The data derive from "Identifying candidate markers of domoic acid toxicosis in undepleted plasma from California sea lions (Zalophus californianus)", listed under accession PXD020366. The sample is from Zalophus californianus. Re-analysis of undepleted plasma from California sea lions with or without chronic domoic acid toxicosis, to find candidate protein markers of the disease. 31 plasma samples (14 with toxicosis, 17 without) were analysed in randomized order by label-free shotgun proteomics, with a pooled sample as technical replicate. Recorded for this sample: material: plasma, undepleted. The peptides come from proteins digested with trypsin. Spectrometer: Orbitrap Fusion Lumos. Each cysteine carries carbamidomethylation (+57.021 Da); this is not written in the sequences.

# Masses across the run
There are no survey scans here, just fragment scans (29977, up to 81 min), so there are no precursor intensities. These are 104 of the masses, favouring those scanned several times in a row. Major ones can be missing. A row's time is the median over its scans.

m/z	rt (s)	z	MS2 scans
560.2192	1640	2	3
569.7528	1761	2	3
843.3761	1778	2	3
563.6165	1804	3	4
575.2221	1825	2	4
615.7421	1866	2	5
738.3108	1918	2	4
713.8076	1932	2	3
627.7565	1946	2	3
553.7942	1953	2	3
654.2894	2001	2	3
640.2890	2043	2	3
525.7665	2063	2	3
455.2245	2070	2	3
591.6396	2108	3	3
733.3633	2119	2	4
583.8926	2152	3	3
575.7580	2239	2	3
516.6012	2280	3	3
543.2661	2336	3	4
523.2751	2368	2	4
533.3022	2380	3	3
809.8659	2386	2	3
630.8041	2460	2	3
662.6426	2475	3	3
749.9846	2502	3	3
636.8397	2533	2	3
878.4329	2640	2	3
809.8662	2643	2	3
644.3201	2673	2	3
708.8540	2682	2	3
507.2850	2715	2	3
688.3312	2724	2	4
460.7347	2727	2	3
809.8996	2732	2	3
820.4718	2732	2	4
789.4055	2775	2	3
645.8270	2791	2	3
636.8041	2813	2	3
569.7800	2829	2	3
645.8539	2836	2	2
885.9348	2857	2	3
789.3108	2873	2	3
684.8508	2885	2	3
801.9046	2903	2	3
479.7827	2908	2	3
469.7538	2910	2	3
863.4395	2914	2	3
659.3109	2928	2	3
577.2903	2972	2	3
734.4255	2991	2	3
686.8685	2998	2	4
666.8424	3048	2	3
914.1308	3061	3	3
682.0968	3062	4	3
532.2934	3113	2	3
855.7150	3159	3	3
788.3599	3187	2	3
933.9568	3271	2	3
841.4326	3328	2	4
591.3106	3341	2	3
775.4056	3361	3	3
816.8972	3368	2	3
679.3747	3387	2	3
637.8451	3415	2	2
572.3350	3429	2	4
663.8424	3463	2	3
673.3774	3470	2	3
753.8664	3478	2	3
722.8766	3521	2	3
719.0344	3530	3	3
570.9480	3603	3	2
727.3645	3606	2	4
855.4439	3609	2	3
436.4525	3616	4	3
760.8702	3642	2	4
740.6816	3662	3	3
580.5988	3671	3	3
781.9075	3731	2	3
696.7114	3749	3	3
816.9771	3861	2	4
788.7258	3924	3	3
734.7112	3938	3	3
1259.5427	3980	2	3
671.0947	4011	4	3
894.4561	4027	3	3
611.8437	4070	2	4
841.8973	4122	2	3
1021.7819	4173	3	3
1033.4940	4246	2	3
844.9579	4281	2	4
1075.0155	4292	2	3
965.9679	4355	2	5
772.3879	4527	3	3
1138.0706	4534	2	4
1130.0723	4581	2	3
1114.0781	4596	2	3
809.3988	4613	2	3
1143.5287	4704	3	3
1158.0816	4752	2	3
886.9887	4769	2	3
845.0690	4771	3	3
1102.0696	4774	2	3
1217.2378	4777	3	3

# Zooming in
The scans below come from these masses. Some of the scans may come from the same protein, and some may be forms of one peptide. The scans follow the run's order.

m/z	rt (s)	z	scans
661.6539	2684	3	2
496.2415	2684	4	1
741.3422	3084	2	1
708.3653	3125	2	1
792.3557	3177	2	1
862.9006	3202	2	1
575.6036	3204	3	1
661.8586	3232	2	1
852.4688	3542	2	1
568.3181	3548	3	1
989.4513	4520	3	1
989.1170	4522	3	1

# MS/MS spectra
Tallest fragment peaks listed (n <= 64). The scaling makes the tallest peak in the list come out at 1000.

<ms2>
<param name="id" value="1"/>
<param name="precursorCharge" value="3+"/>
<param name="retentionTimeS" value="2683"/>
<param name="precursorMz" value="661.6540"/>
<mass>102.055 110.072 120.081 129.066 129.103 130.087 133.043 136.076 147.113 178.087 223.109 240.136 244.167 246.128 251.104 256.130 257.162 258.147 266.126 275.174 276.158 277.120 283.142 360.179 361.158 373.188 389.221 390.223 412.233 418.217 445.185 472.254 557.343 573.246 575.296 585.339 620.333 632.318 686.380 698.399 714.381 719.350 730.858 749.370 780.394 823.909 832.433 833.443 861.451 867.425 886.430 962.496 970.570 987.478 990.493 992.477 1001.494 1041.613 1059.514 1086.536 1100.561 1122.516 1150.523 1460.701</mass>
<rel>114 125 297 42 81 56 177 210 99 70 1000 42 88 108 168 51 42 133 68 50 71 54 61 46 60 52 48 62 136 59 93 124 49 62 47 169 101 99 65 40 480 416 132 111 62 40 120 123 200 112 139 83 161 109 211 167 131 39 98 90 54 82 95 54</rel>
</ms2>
Assignments:
y1 +K 147.113
y2 +Q 275.174
y3 +H 412.233
y4 +Y 575.296
y5 +G 632.318
y6 +S 719.350
y6^2 360.179
y7 +I 832.433
b3 +TRD 373.188
b4 +V 472.254
b5 +I 585.339
b6 +E 714.381
b7 +F 861.451
b8 +E 990.493
b9 +C 1150.523
y1-H2O 129.103
y1-NH3 130.087
y2-H2O 257.162
y2-NH3 258.147
a5 557.343
a8 962.496
int HQ 266.126
int EF 277.120
int CIS 361.158
int SGYH 445.185
imm(E) 102.055
imm(H) 110.072
imm(F) 120.081
imm(C(cam)) 133.043
imm(Y) 136.076
y7+i 833.443
Ranked matches:
#1 TRDVIEFECISGYHQK isolated at M+1 [almost certain]
Protein: Complement factor H isoform X2 (CFH, A0A6P9EY91)

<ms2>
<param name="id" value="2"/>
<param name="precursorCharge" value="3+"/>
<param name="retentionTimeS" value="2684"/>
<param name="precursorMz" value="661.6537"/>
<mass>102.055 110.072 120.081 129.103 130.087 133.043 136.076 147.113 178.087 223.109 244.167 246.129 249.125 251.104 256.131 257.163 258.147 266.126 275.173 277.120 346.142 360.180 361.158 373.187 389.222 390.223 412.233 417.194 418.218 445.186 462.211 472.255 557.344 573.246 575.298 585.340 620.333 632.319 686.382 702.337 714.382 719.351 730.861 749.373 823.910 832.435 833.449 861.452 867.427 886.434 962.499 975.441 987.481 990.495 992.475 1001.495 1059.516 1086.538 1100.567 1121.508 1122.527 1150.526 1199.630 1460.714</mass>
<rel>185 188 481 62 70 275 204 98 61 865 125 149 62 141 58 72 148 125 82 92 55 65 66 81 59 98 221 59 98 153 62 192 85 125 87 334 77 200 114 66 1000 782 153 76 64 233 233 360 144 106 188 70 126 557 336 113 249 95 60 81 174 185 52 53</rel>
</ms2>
Assignments:
y1 +K 147.113
y2 +Q 275.173
y3 +H 412.233
y4 +Y 575.298
y5 +G 632.319
y6 +S 719.351
y6^2 360.180
y7 +I 832.435
y8 +C 992.475
y9 +E 1121.508
b3 +TRD 373.187
b4 +V 472.255
b5 +I 585.340
b6 +E 714.382
b7 +F 861.452
b8 +E 990.495
b9 +C 1150.526
y1-H2O 129.103
y1-NH3 130.087
y2-H2O 257.163
y2-NH3 258.147
y8-NH3 975.441
a5 557.344
a8 962.499
a9 1122.527
int EF-CO 249.125
int HQ 266.126
int EF 277.120
int CIS 361.158
int SGYH 445.186
imm(E) 102.055
imm(H) 110.072
imm(F) 120.081
imm(C(cam)) 133.043
imm(Y) 136.076
Ranked matches:
#1 TRDVIEFECISGYHQK isolated at M+1 [almost certain]
Protein: Complement factor H isoform X2 (CFH, A0A6P9EY91)

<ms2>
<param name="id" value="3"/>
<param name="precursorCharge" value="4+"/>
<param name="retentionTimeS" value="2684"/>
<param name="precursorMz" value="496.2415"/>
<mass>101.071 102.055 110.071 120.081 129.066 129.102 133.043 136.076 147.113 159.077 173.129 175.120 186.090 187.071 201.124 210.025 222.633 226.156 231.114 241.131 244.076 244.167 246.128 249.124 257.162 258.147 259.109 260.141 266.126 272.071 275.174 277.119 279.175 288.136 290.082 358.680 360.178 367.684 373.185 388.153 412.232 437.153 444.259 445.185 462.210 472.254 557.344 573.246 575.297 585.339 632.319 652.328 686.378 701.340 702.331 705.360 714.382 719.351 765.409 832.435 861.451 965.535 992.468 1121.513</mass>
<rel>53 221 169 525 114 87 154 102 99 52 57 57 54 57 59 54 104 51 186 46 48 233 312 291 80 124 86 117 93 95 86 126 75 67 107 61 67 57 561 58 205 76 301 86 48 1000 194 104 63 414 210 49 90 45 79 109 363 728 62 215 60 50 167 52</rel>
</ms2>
Assignments:
y1 +K 147.113
y2 +Q 275.174
y3 +H 412.232
y4 +Y 575.297
y5 +G 632.319
y6 +S 719.351
y6^2 360.178
y7 +I 832.435
y8 +C 992.468
y9 +E 1121.513
b3 +TRD 373.185
b4 +V 472.254
b5 +I 585.339
b6 +E 714.382
b7 +F 861.451
y1-H2O 129.102
y2-H2O 257.162
y2-NH3 258.147
y6-H2O 701.340
y6-NH3 702.331
b2-NH3 241.131
a4 444.259
a5 557.344
int IS-CO 173.129
int IS 201.124
int EF-CO 249.124
int EF-H2O 259.109
int HQ 266.126
int EC-H2O 272.071
int EF 277.119
int EC 290.082
int FEC 437.153
int SGYH 445.185
imm(Q) 101.071
imm(E) 102.055
imm(H) 110.071
imm(F) 120.081
imm(C(cam)) 133.043
imm(Y) 136.076
Ranked matches:
#1 TRDVIEFECISGYHQK [almost certain]
Protein: Complement factor H isoform X2 (CFH, A0A6P9EY91)

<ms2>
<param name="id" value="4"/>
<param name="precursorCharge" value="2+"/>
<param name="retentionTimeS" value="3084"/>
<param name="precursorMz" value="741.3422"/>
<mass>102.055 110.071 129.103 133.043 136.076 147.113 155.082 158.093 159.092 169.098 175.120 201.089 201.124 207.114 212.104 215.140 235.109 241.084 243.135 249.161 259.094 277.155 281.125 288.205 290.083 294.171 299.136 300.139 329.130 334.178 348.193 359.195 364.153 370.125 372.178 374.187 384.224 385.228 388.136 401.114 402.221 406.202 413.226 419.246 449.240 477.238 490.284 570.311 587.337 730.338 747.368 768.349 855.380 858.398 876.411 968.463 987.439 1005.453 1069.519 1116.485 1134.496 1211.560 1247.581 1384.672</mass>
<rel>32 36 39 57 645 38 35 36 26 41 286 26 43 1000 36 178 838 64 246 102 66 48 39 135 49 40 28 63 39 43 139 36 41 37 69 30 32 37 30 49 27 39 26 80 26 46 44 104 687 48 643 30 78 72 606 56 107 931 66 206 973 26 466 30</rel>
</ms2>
Assignments:
y1 +R 175.120
y2 +L 288.205
y3 +M 419.246
y4 +A 490.284
y5 +P 587.337
y6 +C 747.368
y6^2 374.187
y7 +E 876.411
y8 +E 1005.453
y9 +E 1134.496
y10 +L 1247.581
b2 +AY 235.109
b3 +L 348.193
b4 +E 477.238
y1-NH3 158.093
y3-NH3 402.221
y5-NH3 570.311
y6-NH3 730.338
y7-H2O 858.398
y8-H2O 987.439
y9-H2O 1116.485
a2 207.114
a4 449.240
int PA 169.098
int LE-CO 215.140
int EE-H2O 241.084
int LE 243.135
int YL-CO 249.161
int EE 259.094
int YL 277.155
int EC 290.083
int PAM 300.139
int CPA 329.130
int EEE-H2O 370.125
int LEE 372.178
int EEE 388.136
int YLE 406.202
int PAML 413.226
imm(E) 102.055
imm(C(cam)) 133.043
imm(Y) 136.076
Ranked matches:
#1 AYLEEECPAMLR [almost certain]
Protein: Zinc-alpha-2-glycoprotein (AZGP1, A0A6J2ED43)

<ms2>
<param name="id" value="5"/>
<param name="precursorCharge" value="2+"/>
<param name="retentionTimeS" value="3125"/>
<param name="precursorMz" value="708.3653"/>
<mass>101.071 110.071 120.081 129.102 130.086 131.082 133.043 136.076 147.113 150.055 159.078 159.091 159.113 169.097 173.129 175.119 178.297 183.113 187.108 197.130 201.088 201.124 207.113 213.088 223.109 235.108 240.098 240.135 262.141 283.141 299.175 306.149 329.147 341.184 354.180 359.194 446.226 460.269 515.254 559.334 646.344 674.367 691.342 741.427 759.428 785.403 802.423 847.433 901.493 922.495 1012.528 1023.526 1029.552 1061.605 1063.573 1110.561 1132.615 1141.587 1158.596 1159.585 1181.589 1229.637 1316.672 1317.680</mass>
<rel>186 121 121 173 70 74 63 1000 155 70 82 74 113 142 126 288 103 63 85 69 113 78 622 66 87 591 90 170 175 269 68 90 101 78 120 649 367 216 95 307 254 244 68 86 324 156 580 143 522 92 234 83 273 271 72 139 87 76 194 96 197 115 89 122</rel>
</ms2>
Assignments:
y1 +R 175.119
y3 +WV 460.269
y4 +V 559.334
y5 +D 674.367
y6 +Q 802.423
y7 +V 901.493
y8 +Q 1029.552
y9 +E 1158.596
y10 +A 1229.637
y11 +S 1316.672
b2 +VS 187.108
b5 +AEQ 515.254
y6-NH3 785.403
y8-NH3 1012.528
b2-H2O 169.097
b3-H2O 240.135
a2 159.113
int AEQ 329.147
imm(Q) 101.071
imm(W) 159.091
y11+i 1317.680
Ranked matches:
#1 VSAEQVQDVWVR [almost certain]
Protein: Secreted phosphoprotein 24 (SPP2, A0A6J2CNX5)

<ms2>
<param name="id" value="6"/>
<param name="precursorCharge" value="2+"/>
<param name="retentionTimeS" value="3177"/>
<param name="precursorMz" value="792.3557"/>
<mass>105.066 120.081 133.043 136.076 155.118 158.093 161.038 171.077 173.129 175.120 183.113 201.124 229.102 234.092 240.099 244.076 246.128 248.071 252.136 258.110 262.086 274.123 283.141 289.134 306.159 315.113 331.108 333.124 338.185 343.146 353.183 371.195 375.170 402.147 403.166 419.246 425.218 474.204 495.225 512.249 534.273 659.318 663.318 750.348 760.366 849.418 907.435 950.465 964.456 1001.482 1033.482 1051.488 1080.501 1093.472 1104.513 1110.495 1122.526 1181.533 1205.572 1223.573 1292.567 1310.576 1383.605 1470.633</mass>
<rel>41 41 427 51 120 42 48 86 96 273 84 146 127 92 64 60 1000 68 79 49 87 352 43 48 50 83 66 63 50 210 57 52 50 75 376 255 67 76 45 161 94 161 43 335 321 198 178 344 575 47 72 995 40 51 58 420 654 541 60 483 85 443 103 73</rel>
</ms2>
Assignments:
y1 +R 175.120
y2 +M 306.159
y3 +I 419.246
y4 +D 534.273
y5 +E 663.318
y6 +S 750.348
y7 +V 849.418
y8 +T 950.465
y9 +C 1110.495
y10 +A 1181.533
y11 +E 1310.576
b2 +CL 274.123
b3 +E 403.166
b4 +A 474.204
y1-NH3 158.093
y2-NH3 289.134
y9-NH3 1093.472
y11-H2O 1292.567
a1 133.043
a2 246.128
a3 375.170
int TV-CO 173.129
int TV-H2O 183.113
int TV 201.124
int CT-CO 234.092
int CT-H2O 244.076
int CT 262.086
int ACT-H2O 315.113
int ACT 333.124
Ranked matches:
#1 CLEACTVSEDIMR [highly likely]
Protein: Complement factor H isoform X2 (CFH, A0A6P9EY91)

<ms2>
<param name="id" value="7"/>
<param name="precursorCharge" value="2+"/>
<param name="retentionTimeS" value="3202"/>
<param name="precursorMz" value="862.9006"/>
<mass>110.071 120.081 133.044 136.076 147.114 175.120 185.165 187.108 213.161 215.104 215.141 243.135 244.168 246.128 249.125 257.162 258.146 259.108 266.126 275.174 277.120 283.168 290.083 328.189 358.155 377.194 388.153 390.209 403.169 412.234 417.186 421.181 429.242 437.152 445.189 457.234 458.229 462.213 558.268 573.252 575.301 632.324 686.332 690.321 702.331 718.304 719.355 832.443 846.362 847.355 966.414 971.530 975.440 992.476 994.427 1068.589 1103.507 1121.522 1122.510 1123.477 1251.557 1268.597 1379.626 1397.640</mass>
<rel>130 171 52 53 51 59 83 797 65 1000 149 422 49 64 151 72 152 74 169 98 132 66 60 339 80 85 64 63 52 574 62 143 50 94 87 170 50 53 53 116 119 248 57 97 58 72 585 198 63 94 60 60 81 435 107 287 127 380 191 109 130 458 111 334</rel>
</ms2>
Against scan 3, this peptide measures about 257.15 Da lighter. The peaks in common include scan 3's y2, y3, y4, y5, y6, y7, y8 and y9. Moved by the same mass: scan 3's b4 to 215.104 (b2 here), b5 to 328.189 (b3 here), b6 to 457.234 (b4 here).
Assignments:
y1 +K 147.114
y2 +Q 275.174
y3 +H 412.234
y4 +Y 575.301
y5 +G 632.324
y6 +S 719.355
y7 +I 832.443
y8 +C 992.476
y9 +E 1121.522
y10 +F 1268.597
y11 +E 1397.640
b2 +DV 215.104
b3 +I 328.189
b4 +E 457.234
y2-H2O 257.162
y2-NH3 258.146
y4-NH3 558.268
y6-NH3 702.331
y8-NH3 975.440
y9-H2O 1103.507
y10-NH3 1251.557
y11-H2O 1379.626
y11-H2O^2 690.321
a2 187.108
a4 429.242
int VI-CO 185.165
int VI 213.161
int IE-CO 215.141
int IE 243.135
int EF-CO 249.125
int EF-H2O 259.108
int HQ 266.126
int EF 277.120
int EC 290.083
int GYH 358.155
int IEF 390.209
int ECI 403.169
int FEC 437.152
int SGYH 445.189
imm(H) 110.071
imm(F) 120.081
imm(C(cam)) 133.044
imm(Y) 136.076
Ranked matches:
#1 DVIEFECISGYHQK [almost certain]
Protein: Complement factor H isoform X2 (CFH, A0A6P9EY91)

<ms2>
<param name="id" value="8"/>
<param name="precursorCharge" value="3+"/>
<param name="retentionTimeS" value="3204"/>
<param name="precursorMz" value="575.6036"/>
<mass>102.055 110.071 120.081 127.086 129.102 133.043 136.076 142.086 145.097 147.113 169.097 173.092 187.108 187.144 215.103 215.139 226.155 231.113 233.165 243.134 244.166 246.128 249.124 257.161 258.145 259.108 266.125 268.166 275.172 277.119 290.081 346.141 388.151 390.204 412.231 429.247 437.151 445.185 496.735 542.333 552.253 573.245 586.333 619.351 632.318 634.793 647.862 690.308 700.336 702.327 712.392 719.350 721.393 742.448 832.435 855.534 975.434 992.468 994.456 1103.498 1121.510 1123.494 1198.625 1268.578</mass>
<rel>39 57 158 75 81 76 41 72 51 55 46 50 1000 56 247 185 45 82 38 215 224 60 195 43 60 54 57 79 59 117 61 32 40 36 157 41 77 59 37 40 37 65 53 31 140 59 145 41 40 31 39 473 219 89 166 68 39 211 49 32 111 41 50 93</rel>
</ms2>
The same neutral mass as scan 7, in a different charge state and at about the same time. Shared peaks include scan 7's y2, y3, y5, y6, y7, y8, y9 and y10.
Assignments:
y1 +K 147.113
y2 +Q 275.172
y3 +H 412.231
y5 +GY 632.318
y6 +S 719.350
y7 +I 832.435
y8 +C 992.468
y8^2 496.735
y9 +E 1121.510
y10 +F 1268.578
y10^2 634.793
b2 +DV 215.103
y1-H2O 129.102
y2-H2O 257.161
y2-NH3 258.145
y6-NH3 702.327
y8-NH3 975.434
y9-H2O 1103.498
y9-H2O^2 552.253
y11-H2O^2 690.308
a2 187.108
int IE-CO 215.139
int IE 243.134
int EF-CO 249.124
int EF-H2O 259.108
int HQ 266.125
int EF 277.119
int EC 290.081
int IEF 390.204
int FEC 437.151
int SGYH 445.185
imm(E) 102.055
imm(H) 110.071
imm(F) 120.081
imm(C(cam)) 133.043
imm(Y) 136.076
Ranked matches:
#1 DVIEFECISGYHQK [almost certain]
Protein: Complement factor H isoform X2 (CFH, A0A6P9EY91)

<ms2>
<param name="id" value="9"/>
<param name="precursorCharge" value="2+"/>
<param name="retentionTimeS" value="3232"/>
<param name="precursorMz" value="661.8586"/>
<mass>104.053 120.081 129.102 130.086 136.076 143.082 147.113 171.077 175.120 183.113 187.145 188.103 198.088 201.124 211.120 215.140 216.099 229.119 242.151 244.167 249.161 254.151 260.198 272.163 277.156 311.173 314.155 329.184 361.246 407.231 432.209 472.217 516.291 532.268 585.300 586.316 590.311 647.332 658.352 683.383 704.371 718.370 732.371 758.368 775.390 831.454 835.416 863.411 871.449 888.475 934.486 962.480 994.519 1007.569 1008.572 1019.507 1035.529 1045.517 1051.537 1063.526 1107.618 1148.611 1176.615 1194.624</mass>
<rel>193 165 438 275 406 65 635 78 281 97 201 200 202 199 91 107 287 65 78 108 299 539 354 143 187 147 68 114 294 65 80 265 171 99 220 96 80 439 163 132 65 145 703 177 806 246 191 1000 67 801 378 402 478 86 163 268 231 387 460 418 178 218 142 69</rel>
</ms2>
Assignments:
y1 +K 147.113
y2 +L 260.198
y3 +T 361.246
b4 472.217
b5 +I 585.300
b6 +F 732.371
b7 +M 863.411
b7^2 432.209
b8 +V 962.480
b9 +T 1063.526
b9^2 532.268
b10 +L 1176.615
y1-H2O 129.102
y1-NH3 130.086
b2-NH3 211.120
b9-H2O 1045.517
a6 704.371
a7 835.416
a8 934.486
a9 1035.529
a10 1148.611
imm(M) 104.053
imm(F) 120.081
Ranked matches:
#1 AREDIFMVTLK [almost certain]
Protein: Zinc-alpha-2-glycoprotein (AZGP1, A0A6J2ED43)

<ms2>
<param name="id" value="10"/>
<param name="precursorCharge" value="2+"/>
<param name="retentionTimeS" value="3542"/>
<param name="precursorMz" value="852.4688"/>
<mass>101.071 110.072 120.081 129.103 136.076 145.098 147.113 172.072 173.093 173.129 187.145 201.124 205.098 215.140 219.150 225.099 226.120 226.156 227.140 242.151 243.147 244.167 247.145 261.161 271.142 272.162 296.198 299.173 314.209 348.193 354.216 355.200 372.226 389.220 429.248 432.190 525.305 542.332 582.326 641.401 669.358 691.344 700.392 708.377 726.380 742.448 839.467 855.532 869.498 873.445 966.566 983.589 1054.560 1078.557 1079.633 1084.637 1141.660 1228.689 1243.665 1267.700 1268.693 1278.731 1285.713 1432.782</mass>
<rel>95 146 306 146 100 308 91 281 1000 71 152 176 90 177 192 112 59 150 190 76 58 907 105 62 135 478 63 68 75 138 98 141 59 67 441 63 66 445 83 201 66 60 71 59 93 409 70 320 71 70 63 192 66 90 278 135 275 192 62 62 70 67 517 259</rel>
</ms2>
Assignments:
y8 869.498
y10 +PL 1079.633
y12 +AQ 1278.731
b2 +HS 225.099
imm(Q) 101.071
imm(H) 110.072
Ranked matches:
#1 HSSLAQPLPVLWAGAR isolated at M+1 [less likely]
Protein: Zinc-alpha-2-glycoprotein (AZGP1, A0A6J2ED43), if the peptide is right

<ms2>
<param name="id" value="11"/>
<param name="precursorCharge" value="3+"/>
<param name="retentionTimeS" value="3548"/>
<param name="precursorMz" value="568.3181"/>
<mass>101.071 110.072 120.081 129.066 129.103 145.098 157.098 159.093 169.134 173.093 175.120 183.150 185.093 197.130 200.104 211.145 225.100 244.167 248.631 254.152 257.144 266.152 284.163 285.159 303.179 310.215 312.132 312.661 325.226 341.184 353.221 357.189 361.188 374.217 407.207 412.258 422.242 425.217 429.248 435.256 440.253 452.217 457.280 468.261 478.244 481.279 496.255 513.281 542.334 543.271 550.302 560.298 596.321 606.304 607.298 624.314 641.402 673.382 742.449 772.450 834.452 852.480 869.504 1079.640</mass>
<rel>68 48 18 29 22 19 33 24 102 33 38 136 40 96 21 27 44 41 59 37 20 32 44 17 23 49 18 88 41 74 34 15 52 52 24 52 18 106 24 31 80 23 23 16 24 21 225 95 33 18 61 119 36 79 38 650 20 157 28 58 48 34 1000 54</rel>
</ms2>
Assignments:
y1 +R 175.120
y3 +GA 303.179
y4 +A 374.217
y5 +W 560.298
y6 +L 673.382
y7 +V 772.450
y8 +P 869.504
y8^2 435.256
y10 +PL 1079.640
b2 +HS 225.100
b3 +S 312.132
b4 +L 425.217
b5 +A 496.255
b5^2 248.631
b6 +Q 624.314
b6^2 312.661
b7^2 +P 361.188
b8 +L 834.452
y4-NH3 357.189
y5-NH3 543.271
y8-NH3 852.480
b4-H2O 407.207
b5-H2O 478.244
b6-H2O 606.304
a5 468.261
a6 596.321
int AG 129.066
int PV-CO 169.134
int PL-CO 183.150
int PV 197.130
int AQ 200.104
int PL 211.145
int LPV 310.215
imm(Q) 101.071
imm(H) 110.072
imm(W) 159.093
Ranked matches:
#1 HSSLAQPLPVLWAGAR [almost certain]
Protein: Zinc-alpha-2-glycoprotein (AZGP1, A0A6J2ED43)

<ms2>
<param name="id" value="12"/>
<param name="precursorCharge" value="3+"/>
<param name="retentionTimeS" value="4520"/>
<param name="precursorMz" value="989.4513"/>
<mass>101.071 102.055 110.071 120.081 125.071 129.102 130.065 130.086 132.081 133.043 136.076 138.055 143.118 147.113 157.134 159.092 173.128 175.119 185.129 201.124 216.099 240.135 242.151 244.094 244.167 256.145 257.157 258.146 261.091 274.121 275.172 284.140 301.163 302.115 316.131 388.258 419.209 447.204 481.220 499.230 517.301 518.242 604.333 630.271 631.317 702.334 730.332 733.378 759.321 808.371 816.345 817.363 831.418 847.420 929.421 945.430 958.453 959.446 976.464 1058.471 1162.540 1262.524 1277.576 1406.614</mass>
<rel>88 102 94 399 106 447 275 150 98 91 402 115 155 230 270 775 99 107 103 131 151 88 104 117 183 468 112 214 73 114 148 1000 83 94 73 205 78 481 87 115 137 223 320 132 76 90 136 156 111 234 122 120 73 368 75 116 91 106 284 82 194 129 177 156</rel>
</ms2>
Assignments:
y1 +K 147.113
y2 +Q 275.172
y3 +L 388.258
y4 +E 517.301
y5 +S 604.333
y6 +E 733.378
y7 +N 847.420
y8 +E 976.464
y9 +W 1162.540
y10 +D 1277.576
y11 +E 1406.614
b2 +AI 185.129
y1-H2O 129.102
y1-NH3 130.086
y2-NH3 258.146
y8-H2O 958.453
y8-NH3 959.446
a2 157.134
int PWY 447.204
int PWSQ 499.230
int PWSQM 630.271
int PWSQME 759.321
imm(Q) 101.071
imm(E) 102.055
imm(Y) 136.076
imm(W) 159.092
Ranked matches:
#1 AIPWYPWSQMEGIEDWENESELQK isolated at M+1 [almost certain]
Protein: Zinc-alpha-2-glycoprotein (AZGP1, A0A6J2ED43)

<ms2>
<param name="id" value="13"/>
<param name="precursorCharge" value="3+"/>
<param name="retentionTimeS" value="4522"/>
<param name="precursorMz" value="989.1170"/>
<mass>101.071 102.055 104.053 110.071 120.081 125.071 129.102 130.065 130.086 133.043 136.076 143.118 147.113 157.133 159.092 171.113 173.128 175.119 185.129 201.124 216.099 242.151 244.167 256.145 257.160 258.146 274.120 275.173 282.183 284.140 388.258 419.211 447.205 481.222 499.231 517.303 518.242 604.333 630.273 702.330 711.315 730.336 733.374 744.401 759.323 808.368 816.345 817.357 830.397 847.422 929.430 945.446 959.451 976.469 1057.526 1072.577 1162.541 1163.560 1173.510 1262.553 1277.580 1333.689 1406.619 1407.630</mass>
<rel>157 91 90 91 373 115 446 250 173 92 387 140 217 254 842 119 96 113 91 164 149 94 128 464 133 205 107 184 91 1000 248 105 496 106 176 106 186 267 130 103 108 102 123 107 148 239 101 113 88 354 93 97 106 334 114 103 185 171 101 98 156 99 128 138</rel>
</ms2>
Assignments:
y1 +K 147.113
y2 +Q 275.173
y3 +L 388.258
y4 +E 517.303
y5 +S 604.333
y6 +E 733.374
y7 +N 847.422
y8 +E 976.469
y9 +W 1162.541
y10 +D 1277.580
y11 +E 1406.619
b2 +AI 185.129
b3 +P 282.183
y1-H2O 129.102
y1-NH3 130.086
y2-H2O 257.160
y2-NH3 258.146
y7-NH3 830.397
y8-NH3 959.451
a2 157.133
int PWY 447.205
int PWSQ 499.231
int PWSQM 630.273
int PWYPW 730.336
int PWSQME 759.323
imm(Q) 101.071
imm(E) 102.055
imm(M) 104.053
imm(Y) 136.076
imm(W) 159.092
y11+i 1407.630
Ranked matches:
#1 AIPWYPWSQMEGIEDWENESELQK [almost certain]
Protein: Zinc-alpha-2-glycoprotein (AZGP1, A0A6J2ED43)

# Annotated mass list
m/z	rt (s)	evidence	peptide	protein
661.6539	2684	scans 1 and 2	TRDVIEFECISGYHQK isolated at M+1	CFH
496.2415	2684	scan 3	TRDVIEFECISGYHQK	CFH
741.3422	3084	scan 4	AYLEEECPAMLR	AZGP1
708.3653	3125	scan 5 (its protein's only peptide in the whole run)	VSAEQVQDVWVR	SPP2 (rests on one peptide)
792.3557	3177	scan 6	CLEACTVSEDIMR	CFH
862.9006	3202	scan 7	DVIEFECISGYHQK	CFH
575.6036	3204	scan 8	DVIEFECISGYHQK	CFH
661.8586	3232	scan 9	AREDIFMVTLK	AZGP1
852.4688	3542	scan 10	HSSLAQPLPVLWAGAR isolated at M+1 (only a guess)	AZGP1, if the peptide is right
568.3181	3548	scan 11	HSSLAQPLPVLWAGAR	AZGP1
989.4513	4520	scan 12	AIPWYPWSQMEGIEDWENESELQK isolated at M+1	AZGP1
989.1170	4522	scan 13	AIPWYPWSQMEGIEDWENESELQK	AZGP1

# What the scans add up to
- Scans 1, 2, 3, 6, 7 and 8: 3 peptides of Complement factor H isoform X2 (CFH, A0A6P9EY91). These scans cover residues 867-879 and 897-912 of its 937 residues.
- Scans 4, 9, 11, 12 and 13: 4 peptides of Zinc-alpha-2-glycoprotein (AZGP1, A0A6J2ED43). These scans cover residues 68-102, 180-191 and 286-301 of its 311 residues. Scan 10 may belong here too.